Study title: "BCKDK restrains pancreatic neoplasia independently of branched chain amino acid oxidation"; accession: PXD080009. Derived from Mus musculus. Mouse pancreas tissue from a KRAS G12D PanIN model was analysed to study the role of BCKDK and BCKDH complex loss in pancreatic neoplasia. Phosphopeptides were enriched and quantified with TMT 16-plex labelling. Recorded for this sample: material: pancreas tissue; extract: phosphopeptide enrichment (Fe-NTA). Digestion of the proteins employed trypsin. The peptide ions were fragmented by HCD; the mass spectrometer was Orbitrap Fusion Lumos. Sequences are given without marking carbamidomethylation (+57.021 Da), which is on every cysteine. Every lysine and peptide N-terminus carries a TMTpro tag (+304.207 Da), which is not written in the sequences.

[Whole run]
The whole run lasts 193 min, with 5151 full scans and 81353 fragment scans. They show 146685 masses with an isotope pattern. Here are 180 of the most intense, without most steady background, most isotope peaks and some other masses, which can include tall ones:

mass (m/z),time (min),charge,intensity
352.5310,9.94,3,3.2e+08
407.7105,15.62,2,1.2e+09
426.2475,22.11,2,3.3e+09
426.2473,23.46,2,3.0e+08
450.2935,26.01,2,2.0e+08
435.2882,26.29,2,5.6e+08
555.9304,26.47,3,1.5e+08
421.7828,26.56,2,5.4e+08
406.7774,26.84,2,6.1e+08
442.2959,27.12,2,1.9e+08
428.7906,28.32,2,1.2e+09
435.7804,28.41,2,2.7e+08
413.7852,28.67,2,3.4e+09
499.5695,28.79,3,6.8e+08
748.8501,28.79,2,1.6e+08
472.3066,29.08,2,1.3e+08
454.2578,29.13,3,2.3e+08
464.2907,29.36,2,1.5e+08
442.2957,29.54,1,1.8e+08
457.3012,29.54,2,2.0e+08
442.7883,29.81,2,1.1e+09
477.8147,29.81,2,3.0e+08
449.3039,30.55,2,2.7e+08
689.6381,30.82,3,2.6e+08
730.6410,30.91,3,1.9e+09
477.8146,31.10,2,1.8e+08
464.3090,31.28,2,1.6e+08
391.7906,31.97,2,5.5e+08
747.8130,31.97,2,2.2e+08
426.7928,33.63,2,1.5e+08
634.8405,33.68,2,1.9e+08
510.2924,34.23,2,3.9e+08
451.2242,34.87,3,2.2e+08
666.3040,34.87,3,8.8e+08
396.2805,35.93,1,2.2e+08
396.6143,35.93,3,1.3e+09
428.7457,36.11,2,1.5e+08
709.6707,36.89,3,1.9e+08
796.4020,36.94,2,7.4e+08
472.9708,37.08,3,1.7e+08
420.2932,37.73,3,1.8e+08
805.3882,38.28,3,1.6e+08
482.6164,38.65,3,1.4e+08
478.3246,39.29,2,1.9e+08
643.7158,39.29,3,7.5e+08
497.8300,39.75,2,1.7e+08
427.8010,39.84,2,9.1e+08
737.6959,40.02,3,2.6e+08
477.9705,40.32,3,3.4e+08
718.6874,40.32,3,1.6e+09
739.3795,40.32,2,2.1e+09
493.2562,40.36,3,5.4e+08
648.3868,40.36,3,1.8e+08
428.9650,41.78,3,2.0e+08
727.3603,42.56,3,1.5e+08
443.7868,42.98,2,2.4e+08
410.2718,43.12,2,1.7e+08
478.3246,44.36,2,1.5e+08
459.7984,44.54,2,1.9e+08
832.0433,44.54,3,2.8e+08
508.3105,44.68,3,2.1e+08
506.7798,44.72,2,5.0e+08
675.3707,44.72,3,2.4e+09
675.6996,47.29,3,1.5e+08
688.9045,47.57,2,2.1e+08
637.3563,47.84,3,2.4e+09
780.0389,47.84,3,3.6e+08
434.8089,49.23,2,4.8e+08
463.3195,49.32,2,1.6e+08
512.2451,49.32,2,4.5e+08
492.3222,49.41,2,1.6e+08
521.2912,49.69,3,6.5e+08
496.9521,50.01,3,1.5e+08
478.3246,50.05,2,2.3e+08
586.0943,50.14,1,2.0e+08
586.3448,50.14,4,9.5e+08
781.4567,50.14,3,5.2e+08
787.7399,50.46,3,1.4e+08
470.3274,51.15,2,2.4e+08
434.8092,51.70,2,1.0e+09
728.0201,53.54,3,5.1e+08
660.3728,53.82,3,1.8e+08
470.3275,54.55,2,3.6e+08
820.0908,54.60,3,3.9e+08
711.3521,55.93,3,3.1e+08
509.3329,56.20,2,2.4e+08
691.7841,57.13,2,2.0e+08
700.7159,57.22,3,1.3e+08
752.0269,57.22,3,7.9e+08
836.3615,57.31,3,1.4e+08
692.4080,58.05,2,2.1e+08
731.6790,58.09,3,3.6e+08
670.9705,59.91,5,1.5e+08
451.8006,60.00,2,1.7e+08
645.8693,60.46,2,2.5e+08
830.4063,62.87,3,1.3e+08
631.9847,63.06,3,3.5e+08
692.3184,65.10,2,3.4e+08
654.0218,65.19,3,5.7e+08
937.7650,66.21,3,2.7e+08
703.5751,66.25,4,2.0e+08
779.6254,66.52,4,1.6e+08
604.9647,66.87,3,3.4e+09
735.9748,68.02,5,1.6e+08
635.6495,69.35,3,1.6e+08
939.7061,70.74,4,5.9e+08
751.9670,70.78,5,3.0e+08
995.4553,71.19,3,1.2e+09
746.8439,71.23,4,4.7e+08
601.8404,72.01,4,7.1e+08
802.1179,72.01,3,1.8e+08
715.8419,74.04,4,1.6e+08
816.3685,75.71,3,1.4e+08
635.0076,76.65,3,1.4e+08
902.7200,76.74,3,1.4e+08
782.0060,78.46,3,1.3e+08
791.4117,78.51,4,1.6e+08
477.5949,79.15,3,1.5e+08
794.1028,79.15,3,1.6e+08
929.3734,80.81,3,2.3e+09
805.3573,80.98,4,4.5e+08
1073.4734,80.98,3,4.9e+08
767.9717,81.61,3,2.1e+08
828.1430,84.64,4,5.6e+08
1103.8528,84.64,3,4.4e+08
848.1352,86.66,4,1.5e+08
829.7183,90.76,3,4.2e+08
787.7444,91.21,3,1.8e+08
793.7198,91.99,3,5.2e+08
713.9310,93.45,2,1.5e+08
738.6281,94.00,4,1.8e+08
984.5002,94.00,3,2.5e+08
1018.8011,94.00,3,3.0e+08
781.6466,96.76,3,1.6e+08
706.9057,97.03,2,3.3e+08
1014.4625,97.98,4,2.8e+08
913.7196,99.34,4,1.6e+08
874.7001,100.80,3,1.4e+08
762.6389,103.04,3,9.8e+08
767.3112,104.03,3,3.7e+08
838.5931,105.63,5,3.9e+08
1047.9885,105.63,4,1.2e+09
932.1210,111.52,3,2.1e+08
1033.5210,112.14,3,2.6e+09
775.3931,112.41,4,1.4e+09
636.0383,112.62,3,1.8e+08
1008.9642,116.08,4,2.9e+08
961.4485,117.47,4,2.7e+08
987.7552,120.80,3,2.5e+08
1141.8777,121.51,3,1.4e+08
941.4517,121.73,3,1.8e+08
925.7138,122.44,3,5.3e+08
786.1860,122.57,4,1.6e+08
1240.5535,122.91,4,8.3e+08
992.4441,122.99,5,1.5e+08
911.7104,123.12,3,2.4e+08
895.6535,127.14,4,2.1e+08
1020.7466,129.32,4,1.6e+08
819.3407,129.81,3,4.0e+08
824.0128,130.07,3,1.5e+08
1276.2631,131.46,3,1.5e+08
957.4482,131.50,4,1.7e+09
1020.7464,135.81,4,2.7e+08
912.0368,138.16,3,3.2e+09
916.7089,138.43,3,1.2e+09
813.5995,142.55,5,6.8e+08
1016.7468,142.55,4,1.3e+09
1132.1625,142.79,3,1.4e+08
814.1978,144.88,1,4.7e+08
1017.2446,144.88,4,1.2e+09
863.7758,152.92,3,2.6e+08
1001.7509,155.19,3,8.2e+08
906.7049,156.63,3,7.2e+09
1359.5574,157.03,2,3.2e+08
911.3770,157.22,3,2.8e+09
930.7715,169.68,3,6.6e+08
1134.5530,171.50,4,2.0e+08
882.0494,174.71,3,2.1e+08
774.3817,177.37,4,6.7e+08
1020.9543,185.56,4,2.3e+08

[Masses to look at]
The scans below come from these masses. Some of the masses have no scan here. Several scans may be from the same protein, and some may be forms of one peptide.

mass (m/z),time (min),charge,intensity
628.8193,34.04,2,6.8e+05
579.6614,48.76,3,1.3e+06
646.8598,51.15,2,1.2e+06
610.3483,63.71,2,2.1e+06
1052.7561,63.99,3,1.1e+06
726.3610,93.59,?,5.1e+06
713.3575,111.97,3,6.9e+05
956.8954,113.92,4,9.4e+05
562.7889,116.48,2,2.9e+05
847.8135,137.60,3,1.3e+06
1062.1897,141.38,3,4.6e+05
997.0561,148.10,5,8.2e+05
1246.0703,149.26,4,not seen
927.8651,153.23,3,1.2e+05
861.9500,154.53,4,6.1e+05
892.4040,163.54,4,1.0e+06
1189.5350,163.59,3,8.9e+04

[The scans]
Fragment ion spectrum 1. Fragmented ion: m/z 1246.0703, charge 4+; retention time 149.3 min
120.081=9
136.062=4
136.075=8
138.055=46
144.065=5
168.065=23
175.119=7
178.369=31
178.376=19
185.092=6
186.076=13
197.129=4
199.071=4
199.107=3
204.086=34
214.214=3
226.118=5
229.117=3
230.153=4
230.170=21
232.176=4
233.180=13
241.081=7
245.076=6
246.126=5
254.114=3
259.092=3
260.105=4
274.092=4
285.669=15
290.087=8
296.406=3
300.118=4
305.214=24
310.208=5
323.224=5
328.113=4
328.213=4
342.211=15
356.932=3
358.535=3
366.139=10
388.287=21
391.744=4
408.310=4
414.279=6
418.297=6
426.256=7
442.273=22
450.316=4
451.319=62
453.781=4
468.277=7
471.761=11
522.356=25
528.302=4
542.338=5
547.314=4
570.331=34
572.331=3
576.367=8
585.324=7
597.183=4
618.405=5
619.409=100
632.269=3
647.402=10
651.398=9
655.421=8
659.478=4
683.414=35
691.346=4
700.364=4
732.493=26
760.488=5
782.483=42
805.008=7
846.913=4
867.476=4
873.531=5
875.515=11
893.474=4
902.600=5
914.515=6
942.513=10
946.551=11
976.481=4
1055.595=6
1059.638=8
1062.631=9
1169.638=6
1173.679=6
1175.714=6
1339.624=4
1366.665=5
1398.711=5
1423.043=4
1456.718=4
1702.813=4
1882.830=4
Labelled peaks:
mz,ion
619.409,y3
451.319,y1
782.483,b4
683.414,b3
570.331,b2
732.493,y4
522.356,y2
305.214,tag ion
442.273,b1
342.211,b3^2
285.669,b2^2
471.761,b5^2
942.513,b5
1062.631,y7
655.421,a3
241.081,EE-18 internal
585.324,b7^2
1169.638,b7
1055.595,b6
1175.714,y8
414.279,a1
914.515,a5
245.076,DE internal
310.208,y3^2
1398.711,b9
542.338,a2
902.600,y6
1366.665,y18-17^2
260.105,VC internal
691.346,b9-17^2
528.302,b6^2
659.478,IKL internal
391.744,b4^2
259.092,EE internal
229.117,DL internal
Sequence: HQIVCINNDLS(ph)EEES(ph)DDES(ph)EEDEIKLCGILPAK (75%)
From: Nucleoplasmin-3 (Npm3, Q9CPP0), if the peptide is right

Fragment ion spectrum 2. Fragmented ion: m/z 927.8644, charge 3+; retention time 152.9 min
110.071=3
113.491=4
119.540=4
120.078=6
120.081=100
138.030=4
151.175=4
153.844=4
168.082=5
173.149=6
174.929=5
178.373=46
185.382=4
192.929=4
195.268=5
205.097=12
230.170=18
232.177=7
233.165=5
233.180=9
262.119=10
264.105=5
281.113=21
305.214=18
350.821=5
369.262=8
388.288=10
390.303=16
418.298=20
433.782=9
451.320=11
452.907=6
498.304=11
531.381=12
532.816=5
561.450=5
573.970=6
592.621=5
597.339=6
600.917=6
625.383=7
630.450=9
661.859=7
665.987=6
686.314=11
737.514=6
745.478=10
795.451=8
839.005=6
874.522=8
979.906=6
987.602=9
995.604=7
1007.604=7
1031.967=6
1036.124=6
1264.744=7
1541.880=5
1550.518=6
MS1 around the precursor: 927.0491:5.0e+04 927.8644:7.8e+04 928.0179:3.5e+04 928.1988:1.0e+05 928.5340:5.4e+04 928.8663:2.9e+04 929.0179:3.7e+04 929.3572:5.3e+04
Labelled peaks:
mz,ion
418.298,b1
305.214,tag ion
390.303,a1
531.381,b2
451.320,y1
745.478,b4
630.450,b3
987.602,b6
874.522,b5
795.451,y5-98
625.383,y3
1007.604,y7-98
839.005,b9^2
Sequence: IIVDELKQEVIS(ph)TSSK (55%); or IIVDELKQEVIST(ph)SSK (35%)
From: Small ribosomal subunit protein RACK1 (Rack1, P68040)

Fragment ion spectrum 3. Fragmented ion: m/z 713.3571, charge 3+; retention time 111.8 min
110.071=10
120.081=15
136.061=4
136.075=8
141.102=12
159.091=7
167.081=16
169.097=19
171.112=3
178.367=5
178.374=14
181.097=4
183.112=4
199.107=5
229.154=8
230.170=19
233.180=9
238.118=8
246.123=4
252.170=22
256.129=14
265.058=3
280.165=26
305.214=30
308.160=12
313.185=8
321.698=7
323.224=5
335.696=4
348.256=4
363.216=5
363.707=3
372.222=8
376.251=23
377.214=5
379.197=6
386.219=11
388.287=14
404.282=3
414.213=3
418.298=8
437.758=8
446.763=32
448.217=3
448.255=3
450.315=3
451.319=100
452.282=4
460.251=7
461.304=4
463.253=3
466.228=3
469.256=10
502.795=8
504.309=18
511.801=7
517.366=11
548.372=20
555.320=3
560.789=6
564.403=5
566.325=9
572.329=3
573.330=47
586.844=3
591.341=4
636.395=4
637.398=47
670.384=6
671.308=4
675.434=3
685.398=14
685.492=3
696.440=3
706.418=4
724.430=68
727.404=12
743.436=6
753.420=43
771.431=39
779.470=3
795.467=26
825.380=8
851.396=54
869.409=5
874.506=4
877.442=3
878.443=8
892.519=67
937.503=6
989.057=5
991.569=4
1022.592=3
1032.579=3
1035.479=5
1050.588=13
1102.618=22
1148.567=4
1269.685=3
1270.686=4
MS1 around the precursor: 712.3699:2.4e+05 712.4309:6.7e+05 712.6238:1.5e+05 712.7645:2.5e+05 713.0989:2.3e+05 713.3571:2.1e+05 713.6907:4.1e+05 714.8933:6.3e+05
Labelled peaks:
mz,ion
451.319,y1
724.430,y3
892.519,y5
851.396,b5-18
637.398,y2
573.330,b3-98
771.431,b5-98
446.763,y5^2
305.214,tag ion
795.467,y4
376.251,b1
169.097,PA internal
504.309,b2
685.398,y10-98^2
256.129,PAS internal
141.102,PA-28 internal
437.758,y5-18^2
238.118,PAS-18 internal
159.091,imm W
670.384,b4-98
1035.479,b7-98
199.107,PT internal
869.409,b5
1148.567,b8-98
181.097,PT-18 internal
706.418,y3-18
348.256,a1
874.506,y5-18
671.308,b3
265.058,S(ph)P internal
171.112,PT-28 internal
Sequence: AQS(ph)PTPS(ph)LPASWK (99%)
From: Synaptopodin-2 (Synpo2, Q91YE8)

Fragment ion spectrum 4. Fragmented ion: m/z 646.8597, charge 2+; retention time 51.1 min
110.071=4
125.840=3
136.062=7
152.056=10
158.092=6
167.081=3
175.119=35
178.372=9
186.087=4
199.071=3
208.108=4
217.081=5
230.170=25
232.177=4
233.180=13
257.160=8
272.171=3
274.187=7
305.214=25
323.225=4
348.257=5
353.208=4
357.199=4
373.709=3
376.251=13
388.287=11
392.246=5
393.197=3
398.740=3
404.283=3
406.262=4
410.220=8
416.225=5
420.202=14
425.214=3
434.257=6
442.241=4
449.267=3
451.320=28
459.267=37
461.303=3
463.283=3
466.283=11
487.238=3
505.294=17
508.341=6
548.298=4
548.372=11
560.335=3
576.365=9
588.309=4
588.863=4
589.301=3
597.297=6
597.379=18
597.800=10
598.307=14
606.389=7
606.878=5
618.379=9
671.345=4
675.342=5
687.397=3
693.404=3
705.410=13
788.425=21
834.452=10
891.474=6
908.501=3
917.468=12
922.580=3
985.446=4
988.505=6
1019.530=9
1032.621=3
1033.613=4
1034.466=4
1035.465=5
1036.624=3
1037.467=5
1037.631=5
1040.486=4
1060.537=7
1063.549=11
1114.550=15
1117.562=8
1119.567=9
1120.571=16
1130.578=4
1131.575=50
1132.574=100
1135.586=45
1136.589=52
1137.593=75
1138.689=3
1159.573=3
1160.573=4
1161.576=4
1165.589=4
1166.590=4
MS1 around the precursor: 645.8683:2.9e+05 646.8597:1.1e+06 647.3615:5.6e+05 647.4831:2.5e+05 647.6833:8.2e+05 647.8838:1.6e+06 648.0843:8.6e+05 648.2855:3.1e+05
Labelled peaks:
mz,ion
459.267,y4
175.119,y1
305.214,tag ion
788.425,y7
505.294,b2
376.251,b1
705.410,b4
917.468,y8
834.452,b5
618.379,b3
1019.530,b7
257.160,y2-17
274.187,y2
158.092,y1-17
891.474,b6
348.257,a1
675.342,y6
442.241,y4-17
588.309,y5
687.397,b4-18
Sequence: AELSEGQVR (99%)
From: Tropomyosin 1, alpha (Tpm1, Q8BP43)

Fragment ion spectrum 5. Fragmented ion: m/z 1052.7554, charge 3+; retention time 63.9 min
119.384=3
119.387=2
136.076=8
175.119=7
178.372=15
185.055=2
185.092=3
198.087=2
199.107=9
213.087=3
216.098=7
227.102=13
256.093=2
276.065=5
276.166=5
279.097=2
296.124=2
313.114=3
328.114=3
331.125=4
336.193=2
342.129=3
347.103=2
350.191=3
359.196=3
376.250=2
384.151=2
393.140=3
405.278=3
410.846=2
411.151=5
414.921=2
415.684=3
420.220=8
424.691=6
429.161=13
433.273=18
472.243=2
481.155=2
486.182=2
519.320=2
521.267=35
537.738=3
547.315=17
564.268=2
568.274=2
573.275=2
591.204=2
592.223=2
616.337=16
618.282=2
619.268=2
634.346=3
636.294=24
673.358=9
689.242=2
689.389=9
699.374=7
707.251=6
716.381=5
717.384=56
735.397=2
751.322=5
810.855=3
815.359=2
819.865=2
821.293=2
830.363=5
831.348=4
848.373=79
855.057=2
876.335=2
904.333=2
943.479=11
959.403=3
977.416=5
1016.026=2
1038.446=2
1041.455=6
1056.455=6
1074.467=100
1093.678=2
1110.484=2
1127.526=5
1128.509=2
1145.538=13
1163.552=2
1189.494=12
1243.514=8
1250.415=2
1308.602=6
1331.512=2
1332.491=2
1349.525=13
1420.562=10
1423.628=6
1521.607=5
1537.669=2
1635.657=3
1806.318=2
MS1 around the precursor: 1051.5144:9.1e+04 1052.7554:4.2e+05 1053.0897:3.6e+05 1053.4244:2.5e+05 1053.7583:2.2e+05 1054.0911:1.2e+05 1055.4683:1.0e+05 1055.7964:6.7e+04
Labelled peaks:
mz,ion
1074.467,y10
848.373,y8
717.384,b4-98
521.267,y5
636.294,y6
433.273,b1
547.315,b2
616.337,b3-18
1145.538,b8-98
227.102,PE internal
429.161,PESD internal
1349.525,y12
1189.494,y11
943.479,b6-98
1420.562,y13
199.107,PE-28 internal
420.220,y4
1243.514,b8
136.076,imm Y
175.119,y1
216.098,NT internal
424.691,y8^2
1056.455,y10-18
707.251,PESDYD internal
1423.628,b10-98
1041.455,b6
1308.602,b9-98
977.416,y9
830.363,y8-18
276.065,CD internal
751.322,y7
1521.607,b10
276.166,y2
831.348,y8-17
331.125,DNT internal
393.140,YDN internal
537.738,y10^2
328.114,PDD internal
959.403,y9-18
405.278,a1
313.114,DNT-18 internal
342.129,DPE internal
185.092,DP-28 internal
213.087,DP internal
1635.657,b11
415.684,y8-18^2
634.346,b3
1331.512,y12-18
198.087,NT-18 internal
481.155,SDYD internal
1110.484,b7-18
279.097,DY internal
1332.491,y12-17
592.223,PESDY internal
618.282,y6-18
1537.669,b11-98
347.103,ACD internal
519.320,a2
619.268,y6-17
815.359,b4
486.182,PDDTG internal
Sequence: QNST(ph)PESDYDNTACDPEPDDTGSTR (80%); or QNS(ph)TPESDYDNTACDPEPDDTGSTR (20%)
From: GIT ArfGAP 2 (Git2, E9PVA6)

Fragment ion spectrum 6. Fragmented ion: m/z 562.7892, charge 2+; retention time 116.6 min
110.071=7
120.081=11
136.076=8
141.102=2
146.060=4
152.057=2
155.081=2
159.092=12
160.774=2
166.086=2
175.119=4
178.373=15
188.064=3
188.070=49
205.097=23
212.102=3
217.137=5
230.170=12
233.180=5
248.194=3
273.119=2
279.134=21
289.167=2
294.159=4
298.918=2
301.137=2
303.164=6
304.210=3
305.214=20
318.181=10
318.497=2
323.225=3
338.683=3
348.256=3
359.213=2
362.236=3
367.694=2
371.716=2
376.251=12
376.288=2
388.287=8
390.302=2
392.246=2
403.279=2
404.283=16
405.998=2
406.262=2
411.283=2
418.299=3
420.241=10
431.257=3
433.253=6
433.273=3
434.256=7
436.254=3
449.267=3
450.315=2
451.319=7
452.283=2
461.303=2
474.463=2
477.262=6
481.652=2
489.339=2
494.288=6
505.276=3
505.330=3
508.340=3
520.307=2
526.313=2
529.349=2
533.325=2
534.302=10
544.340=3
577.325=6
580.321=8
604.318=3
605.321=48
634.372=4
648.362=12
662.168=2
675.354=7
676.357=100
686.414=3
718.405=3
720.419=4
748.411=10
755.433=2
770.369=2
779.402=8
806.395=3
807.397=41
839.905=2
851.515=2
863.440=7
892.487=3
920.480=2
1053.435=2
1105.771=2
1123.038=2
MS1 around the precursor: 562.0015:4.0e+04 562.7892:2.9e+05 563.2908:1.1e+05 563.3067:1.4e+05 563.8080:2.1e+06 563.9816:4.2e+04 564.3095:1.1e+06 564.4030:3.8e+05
Labelled peaks:
mz,ion
676.357,b4
605.321,b3
807.397,b5
205.097,y1
305.214,tag ion
648.362,a4
159.092,imm W
420.241,b1
318.181,y2
779.402,a5
477.262,b2
577.325,a3
892.487,a6
449.267,a2
920.480,b6
392.246,a1
Sequence: DGQAMLW (98%)
From: Small ribosomal subunit protein RACK1 (Rack1, P68040)

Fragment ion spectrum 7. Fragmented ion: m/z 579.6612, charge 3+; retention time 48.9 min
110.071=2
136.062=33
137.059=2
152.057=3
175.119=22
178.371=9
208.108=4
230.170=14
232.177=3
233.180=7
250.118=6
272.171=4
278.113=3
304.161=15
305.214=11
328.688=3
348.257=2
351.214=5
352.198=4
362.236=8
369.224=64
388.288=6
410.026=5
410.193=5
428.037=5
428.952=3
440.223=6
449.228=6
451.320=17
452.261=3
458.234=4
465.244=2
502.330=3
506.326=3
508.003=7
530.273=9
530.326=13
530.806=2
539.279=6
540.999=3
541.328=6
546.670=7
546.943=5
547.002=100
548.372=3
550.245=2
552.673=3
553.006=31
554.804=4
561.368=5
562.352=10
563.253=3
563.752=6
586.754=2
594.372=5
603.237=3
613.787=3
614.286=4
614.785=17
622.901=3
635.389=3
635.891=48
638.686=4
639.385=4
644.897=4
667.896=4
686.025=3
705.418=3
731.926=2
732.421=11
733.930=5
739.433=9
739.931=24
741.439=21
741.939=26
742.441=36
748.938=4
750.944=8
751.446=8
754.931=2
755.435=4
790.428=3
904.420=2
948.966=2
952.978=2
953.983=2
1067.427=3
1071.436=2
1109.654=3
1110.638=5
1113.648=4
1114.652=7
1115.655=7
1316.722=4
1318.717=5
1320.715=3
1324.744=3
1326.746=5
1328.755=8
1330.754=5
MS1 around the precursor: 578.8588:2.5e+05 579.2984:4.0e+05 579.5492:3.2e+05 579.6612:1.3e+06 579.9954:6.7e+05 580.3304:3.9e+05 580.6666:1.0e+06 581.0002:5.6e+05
Labelled peaks:
mz,ion
547.002,parent-98^3
369.224,y3
635.891,b7-98^2
175.119,y1
530.326,b3
305.214,tag ion
362.236,b1
594.372,b6^2
351.214,y3-18
639.385,y9-98^2
352.198,y3-17
755.435,b5
272.171,y2
452.261,y4-98
502.330,a3
Sequence: GPAPQKT(ph)PPR (99%)
From: Protein transport protein Sec24A (Sec24a, Q3U2P1)

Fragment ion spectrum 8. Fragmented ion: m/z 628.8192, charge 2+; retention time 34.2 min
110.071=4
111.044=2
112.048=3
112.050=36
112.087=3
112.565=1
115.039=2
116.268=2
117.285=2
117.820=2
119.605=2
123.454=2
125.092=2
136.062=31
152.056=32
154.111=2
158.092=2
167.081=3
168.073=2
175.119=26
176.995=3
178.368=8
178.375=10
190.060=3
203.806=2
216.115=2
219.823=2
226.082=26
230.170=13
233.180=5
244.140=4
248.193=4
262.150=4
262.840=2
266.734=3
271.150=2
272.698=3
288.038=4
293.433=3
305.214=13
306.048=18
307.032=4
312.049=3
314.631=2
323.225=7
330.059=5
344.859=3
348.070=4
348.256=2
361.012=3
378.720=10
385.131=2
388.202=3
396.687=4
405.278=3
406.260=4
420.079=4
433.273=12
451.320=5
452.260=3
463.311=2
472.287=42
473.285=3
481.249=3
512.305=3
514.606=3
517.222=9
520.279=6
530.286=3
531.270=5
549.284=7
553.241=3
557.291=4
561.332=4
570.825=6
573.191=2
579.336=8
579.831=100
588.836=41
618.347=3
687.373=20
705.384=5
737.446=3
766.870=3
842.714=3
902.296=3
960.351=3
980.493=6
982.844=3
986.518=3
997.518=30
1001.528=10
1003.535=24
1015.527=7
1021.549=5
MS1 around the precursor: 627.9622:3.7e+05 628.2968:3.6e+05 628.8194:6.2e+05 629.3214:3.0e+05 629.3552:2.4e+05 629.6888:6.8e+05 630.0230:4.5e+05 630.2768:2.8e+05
Labelled peaks:
mz,ion
579.831,parent-98^2
472.287,y4
175.119,y1
687.373,b4-98
305.214,tag ion
433.273,b1
262.150,y2
561.332,b2
244.140,y2-18
112.087,imm R-17
405.278,a1
618.347,b3
158.092,y1-17
Sequence: QQGS(ph)PLSR (99%)
From: GIT ArfGAP 2 (Git2, E9PVA6)

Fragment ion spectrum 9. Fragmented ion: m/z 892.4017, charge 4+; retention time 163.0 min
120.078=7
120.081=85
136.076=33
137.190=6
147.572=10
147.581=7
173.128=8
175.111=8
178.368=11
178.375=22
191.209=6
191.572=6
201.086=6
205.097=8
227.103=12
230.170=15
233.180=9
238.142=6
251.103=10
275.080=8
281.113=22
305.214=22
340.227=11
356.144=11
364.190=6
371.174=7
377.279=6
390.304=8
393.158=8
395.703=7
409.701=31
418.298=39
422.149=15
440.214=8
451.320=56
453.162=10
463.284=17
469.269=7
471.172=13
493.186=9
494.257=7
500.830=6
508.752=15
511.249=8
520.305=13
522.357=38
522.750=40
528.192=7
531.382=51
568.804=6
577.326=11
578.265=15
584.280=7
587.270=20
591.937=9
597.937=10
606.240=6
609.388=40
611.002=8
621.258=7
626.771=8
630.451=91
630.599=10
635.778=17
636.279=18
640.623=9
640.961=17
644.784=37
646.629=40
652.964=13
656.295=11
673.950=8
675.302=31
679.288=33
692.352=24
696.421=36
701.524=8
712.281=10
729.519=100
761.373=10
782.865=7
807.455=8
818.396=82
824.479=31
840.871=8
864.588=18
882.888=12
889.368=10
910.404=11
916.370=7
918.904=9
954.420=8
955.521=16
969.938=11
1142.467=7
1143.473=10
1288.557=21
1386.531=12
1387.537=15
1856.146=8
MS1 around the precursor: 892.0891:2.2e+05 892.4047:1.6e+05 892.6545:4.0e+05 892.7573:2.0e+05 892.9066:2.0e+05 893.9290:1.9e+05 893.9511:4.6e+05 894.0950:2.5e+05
Labelled peaks:
mz,ion
120.081,imm F
818.396,b7-98
451.320,y1
609.388,y3
522.357,y2
696.421,y4
136.076,imm Y
824.479,y5
692.352,b5
305.214,tag ion
1288.557,b11-98
463.284,b2
955.521,y6
1387.537,b11 M+1
422.149,CNF internal
520.305,b3
471.172,PEED internal
1386.531,b11
577.326,b4
356.144,PEE internal
761.373,b6-98
1143.473,b9 M+1
493.186,ACNF internal
807.455,y5-17
393.158,NFM internal
1142.467,b9
916.370,b7
Sequence: GTGGDS(ph)GPEEDYLSLGAEACNFMQSSAK (99%)
From: Synaptopodin-2 (Synpo2, Q91YE8)

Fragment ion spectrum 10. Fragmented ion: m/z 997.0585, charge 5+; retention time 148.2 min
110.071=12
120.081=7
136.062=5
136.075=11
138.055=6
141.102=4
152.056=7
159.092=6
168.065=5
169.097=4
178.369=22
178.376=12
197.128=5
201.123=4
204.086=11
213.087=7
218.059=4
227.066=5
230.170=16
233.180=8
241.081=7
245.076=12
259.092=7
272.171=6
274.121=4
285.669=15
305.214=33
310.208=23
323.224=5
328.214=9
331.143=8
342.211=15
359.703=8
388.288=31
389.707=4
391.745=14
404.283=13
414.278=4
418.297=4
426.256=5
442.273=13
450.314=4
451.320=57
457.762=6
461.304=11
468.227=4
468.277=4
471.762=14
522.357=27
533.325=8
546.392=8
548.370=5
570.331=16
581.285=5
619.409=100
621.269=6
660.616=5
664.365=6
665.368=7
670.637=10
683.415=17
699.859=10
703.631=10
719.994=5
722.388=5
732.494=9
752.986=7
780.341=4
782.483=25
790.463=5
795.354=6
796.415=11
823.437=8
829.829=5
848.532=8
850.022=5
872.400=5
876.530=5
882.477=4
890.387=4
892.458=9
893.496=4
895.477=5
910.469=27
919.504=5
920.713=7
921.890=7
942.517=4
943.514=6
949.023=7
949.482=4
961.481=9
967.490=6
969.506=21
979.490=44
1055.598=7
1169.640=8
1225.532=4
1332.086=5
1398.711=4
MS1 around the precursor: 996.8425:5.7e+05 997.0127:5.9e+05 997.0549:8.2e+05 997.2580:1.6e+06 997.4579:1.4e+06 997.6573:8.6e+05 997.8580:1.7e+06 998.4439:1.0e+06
Labelled peaks:
mz,ion
619.409,y3
451.320,y1
305.214,tag ion
522.357,y2
782.483,b4
310.208,y3^2
683.415,b3
570.331,b2
285.669,b2^2
342.211,b3^2
471.762,b5^2
391.745,b4^2
442.273,b1
110.071,imm H
699.859,b9^2
732.494,y4
331.143,LCG internal
1169.640,b7
1055.598,b6
790.463,DEIK internal
1398.711,b9
942.517,b5
414.278,a1
Sequence: HQIVCINNDLS(ph)EEES(ph)DDES(ph)EEDEIKLCGILPAK (70%)
From: Nucleoplasmin-3 (Npm3, Q9CPP0), if the peptide is right

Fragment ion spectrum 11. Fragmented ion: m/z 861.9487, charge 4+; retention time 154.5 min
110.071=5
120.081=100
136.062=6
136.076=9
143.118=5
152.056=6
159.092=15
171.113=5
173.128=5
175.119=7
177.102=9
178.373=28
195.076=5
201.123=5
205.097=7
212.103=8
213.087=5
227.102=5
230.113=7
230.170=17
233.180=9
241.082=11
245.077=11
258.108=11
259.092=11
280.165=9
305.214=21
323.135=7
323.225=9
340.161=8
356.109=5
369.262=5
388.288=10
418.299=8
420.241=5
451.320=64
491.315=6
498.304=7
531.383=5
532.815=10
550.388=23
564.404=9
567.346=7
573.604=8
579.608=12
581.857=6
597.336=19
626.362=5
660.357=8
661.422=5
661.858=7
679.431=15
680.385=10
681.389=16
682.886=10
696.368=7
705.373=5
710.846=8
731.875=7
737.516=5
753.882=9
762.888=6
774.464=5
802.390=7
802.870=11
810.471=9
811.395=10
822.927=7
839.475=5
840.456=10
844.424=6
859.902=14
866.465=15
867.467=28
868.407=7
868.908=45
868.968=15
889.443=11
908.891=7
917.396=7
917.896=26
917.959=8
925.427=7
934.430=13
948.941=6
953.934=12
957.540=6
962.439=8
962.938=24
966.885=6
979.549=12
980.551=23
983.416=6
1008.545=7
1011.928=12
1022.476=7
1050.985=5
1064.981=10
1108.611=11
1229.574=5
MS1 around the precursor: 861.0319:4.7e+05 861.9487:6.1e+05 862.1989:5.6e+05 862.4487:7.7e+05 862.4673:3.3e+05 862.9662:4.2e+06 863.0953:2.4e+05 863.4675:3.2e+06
Labelled peaks:
mz,ion
120.081,imm F
451.320,y1
550.388,y2
305.214,tag ion
679.431,y3
868.968,b11-98^2
889.443,b10^2
840.456,b10-98^2
682.886,b7-98^2
810.471,y4
753.882,y21^4
917.959,b11^2
822.927,b9-18^2
731.875,b7^2
581.857,b5-98^2
957.540,y5
661.422,y3-18
Sequence: QKS(ph)LDSDLSDGPVTVQEFMEVK (70%); or QKSLDS(ph)DLSDGPVTVQEFMEVK (15%)
From: GIT ArfGAP 2 (Git2, E9PVA6)

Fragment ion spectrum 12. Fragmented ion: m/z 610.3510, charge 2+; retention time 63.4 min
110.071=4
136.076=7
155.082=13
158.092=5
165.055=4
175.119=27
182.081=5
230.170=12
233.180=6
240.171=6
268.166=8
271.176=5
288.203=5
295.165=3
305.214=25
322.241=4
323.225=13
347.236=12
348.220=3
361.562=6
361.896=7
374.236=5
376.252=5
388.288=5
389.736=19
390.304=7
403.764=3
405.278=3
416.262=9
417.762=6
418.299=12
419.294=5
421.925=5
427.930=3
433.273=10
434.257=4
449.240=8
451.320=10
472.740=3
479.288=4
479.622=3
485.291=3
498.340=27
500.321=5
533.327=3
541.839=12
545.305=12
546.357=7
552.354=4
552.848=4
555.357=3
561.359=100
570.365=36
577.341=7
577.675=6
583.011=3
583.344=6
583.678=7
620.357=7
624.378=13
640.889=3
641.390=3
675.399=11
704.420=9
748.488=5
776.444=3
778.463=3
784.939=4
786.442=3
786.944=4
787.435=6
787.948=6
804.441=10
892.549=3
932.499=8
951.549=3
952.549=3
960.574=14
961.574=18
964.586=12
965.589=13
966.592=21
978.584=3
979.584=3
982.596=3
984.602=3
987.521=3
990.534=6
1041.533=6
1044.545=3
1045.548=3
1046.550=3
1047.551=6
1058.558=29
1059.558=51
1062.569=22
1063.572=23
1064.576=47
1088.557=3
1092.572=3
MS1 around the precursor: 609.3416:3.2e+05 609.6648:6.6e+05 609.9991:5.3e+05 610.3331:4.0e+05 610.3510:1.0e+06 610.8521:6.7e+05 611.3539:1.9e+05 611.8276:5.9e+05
Labelled peaks:
mz,ion
175.119,y1
305.214,tag ion
545.305,y4
675.399,b3
804.441,b4
433.273,b1
416.262,y3
932.499,b5
546.357,b2
787.435,y6
158.092,y1-17
288.203,y2
271.176,y2-17
776.444,a4
405.278,a1
Sequence: QLEEQLR (75%)
From: Tropomyosin 1, alpha (Tpm1, Q8BP43), if the peptide is right

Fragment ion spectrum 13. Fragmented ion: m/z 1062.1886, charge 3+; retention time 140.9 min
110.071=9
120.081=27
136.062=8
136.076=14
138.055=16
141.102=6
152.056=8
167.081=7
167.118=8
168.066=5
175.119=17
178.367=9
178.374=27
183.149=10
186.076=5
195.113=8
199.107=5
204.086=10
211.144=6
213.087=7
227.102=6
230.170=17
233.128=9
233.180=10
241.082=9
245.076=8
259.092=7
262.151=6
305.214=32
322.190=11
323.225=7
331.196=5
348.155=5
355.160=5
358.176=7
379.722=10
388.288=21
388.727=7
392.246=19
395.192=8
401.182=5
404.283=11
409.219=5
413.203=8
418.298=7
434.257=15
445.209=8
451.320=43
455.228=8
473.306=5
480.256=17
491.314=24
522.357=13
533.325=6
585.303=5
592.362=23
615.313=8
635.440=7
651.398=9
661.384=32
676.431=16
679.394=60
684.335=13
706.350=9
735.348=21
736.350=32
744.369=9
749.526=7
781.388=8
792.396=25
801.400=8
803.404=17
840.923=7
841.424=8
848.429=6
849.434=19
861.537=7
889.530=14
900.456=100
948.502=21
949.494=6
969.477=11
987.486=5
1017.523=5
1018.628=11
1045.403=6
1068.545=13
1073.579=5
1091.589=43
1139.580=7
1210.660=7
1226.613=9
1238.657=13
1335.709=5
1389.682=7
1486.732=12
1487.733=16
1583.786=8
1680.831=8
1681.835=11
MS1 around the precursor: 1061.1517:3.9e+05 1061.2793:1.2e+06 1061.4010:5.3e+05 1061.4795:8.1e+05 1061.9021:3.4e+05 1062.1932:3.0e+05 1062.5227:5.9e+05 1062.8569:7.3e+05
Labelled peaks:
mz,ion
900.456,y8
679.394,b4
1091.589,b8
661.384,b4-18
305.214,tag ion
120.081,imm F
792.396,y15-98^2
491.314,b2
592.362,b3
392.246,b1
175.119,y1
480.256,y4
803.404,y7
1487.733,y14-98 M+1
889.530,b6
136.076,imm Y
1238.657,b9
1068.545,y10-98
1486.732,y14-98
1681.835,y16-98 M+1
969.477,y9-98
183.149,PI-28 internal
1226.613,y12-98
651.398,a4
706.350,y6
413.203,PISD internal
1583.786,y15-98
167.118,PP-28 internal
445.209,PPYS internal
841.424,y16-98^2 M+1
195.113,PP internal
1680.831,y16-98
395.192,PPEA internal
615.313,PPYSAV internal
455.228,PPPY internal
1210.660,a9
358.176,PPY internal
840.923,y16-98^2
1139.580,y11-98
861.537,a6
1389.682,y13-98
211.144,PI internal
262.151,y2
227.102,PE internal
1073.579,b8-18
409.219,y3
199.107,PE-28 internal
473.306,b2-18
348.155,PYS internal
1335.709,b10
Sequence: SVTSPISDFPAPPPYSAVS(ph)PPPEAFSR (98%)
From: Synaptopodin-2 (Synpo2, Q91YE8)

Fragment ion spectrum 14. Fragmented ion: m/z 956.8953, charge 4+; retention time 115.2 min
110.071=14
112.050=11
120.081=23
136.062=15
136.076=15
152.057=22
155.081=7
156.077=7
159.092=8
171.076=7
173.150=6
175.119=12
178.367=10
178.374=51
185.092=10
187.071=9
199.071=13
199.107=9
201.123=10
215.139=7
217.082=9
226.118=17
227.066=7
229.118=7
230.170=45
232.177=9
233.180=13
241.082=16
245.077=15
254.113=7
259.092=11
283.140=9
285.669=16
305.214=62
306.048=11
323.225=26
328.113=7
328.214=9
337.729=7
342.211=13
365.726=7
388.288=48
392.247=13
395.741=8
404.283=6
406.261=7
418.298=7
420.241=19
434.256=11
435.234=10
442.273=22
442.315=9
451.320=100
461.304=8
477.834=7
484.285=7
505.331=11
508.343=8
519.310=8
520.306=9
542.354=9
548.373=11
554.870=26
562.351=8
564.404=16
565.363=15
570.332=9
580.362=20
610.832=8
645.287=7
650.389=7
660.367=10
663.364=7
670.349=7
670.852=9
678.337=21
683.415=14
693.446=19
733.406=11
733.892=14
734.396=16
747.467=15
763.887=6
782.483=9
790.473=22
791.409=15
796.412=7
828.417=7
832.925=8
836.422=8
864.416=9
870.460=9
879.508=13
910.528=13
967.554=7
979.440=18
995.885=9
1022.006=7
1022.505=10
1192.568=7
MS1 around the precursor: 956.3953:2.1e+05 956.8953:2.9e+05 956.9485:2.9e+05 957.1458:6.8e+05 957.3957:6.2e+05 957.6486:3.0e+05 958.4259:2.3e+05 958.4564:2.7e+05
Labelled peaks:
mz,ion
451.320,y1
305.214,tag ion
442.273,b1
693.446,y3
564.404,y2
285.669,b2^2
110.071,imm H
683.415,b3
342.211,b3^2
782.483,b4
570.332,b2
Sequence: HQIVCINNDLS(ph)EEES(ph)DDES(ph)EEDEIK (55%)
From: Nucleoplasmin-3 (Npm3, Q9CPP0), if the peptide is right

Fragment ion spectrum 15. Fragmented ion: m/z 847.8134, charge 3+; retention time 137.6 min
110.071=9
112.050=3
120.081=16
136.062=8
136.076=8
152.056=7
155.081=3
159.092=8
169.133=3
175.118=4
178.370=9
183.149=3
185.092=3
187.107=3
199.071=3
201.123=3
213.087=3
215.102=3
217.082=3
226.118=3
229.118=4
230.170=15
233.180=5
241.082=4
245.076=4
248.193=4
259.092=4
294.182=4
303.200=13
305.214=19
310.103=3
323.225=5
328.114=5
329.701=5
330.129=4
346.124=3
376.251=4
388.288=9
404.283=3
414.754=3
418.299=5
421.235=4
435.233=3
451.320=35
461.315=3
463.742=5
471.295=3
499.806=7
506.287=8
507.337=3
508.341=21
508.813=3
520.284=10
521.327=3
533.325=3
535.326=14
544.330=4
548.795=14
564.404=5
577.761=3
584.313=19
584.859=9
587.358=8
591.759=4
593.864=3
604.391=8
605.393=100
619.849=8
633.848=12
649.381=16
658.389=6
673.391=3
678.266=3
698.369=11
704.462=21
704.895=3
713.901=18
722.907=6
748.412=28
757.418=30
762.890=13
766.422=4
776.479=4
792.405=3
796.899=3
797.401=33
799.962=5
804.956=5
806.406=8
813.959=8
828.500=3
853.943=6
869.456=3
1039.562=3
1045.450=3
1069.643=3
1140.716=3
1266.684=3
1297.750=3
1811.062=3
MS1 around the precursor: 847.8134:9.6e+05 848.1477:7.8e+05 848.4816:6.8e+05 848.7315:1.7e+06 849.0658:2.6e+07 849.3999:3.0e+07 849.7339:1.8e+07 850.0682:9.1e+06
Labelled peaks:
mz,ion
605.393,y3
451.320,y1
797.401,b13-18^2
757.418,b13-98^2
704.462,y4
508.341,y2
305.214,tag ion
584.313,b9^2
713.901,b12-98^2
649.381,b11-98^2
548.795,b8^2
535.326,b9-98^2
303.200,y3^2
762.890,b12^2
633.848,b10^2
698.369,b11^2
520.284,b7^2
584.859,b10-98^2
813.959,b14-98^2
587.358,b3-98
806.406,b13^2
499.806,b8-98^2
853.943,b14-18^2
658.389,b4-98
799.962,y13-17^2
328.114,EES-18 internal
463.742,b6^2
329.701,b4-98^2
229.118,VE internal
241.082,EE-18 internal
259.092,EE internal
294.182,b3-98^2
1069.643,b9-98
435.233,b5^2
414.754,b6-98^2
828.500,b6-98
471.295,b7-98^2
1039.562,b7
217.082,ES internal
155.081,PG internal
869.456,b5
201.123,SL internal
461.315,b1
1266.684,b10
199.071,ES-18 internal
1297.750,b11-98
346.124,EES internal
Sequence: RGS(ph)ALGIGAVEESLIVPGK (99%)
From: Rap1 GTPase-activating protein (Rap1gap, A2ALS7)

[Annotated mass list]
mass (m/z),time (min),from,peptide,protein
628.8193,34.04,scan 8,QQGS(ph)PLSR,Git2
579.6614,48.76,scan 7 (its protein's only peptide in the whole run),GPAPQKT(ph)PPR,Sec24a (rests on one peptide)
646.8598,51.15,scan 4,AELSEGQVR,Tpm1
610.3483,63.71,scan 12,QLEEQLR (uncertain),"Tpm1, if the peptide is right"
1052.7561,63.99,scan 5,QNST(ph)PESDYDNTACDPEPDDTGSTR (site uncertain),Git2
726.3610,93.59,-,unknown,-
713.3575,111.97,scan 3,AQS(ph)PTPS(ph)LPASWK,Synpo2
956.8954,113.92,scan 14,HQIVCINNDLS(ph)EEES(ph)DDES(ph)EEDEIK (uncertain),"Npm3, if the peptide is right"
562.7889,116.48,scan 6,DGQAMLW,Rack1
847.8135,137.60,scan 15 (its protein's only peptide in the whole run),RGS(ph)ALGIGAVEESLIVPGK,Rap1gap (rests on one peptide)
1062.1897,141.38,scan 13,SVTSPISDFPAPPPYSAVS(ph)PPPEAFSR,Synpo2
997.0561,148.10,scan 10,HQIVCINNDLS(ph)EEES(ph)DDES(ph)EEDEIKLCGILPAK (uncertain),"Npm3, if the peptide is right"
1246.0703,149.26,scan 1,HQIVCINNDLS(ph)EEES(ph)DDES(ph)EEDEIKLCGILPAK (uncertain),"Npm3, if the peptide is right"
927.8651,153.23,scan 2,IIVDELKQEVIS(ph)TSSK (site uncertain),Rack1
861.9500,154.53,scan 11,QKS(ph)LDSDLSDGPVTVQEFMEVK (site uncertain),Git2
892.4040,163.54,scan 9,GTGGDS(ph)GPEEDYLSLGAEACNFMQSSAK,Synpo2
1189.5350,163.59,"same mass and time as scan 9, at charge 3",GTGGDS(ph)GPEEDYLSLGAEACNFMQSSAK,Synpo2

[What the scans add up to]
- Scans 2 and 6: 2 peptides of Small ribosomal subunit protein RACK1 (Rack1, P68040). These scans cover residues 213-219 and 265-280 of its 317 residues.
- Scans 3, 9 and 13: 3 peptides of Synaptopodin-2 (Synpo2, Q91YE8). These scans cover residues 600-626, 714-741 and 893-905 of its 1087 residues.
- Scans 5, 8 and 11: 3 peptides of GIT ArfGAP 2 (Git2, E9PVA6). These scans cover residues 357-364, 413-434 and 584-608 of its 759 residues.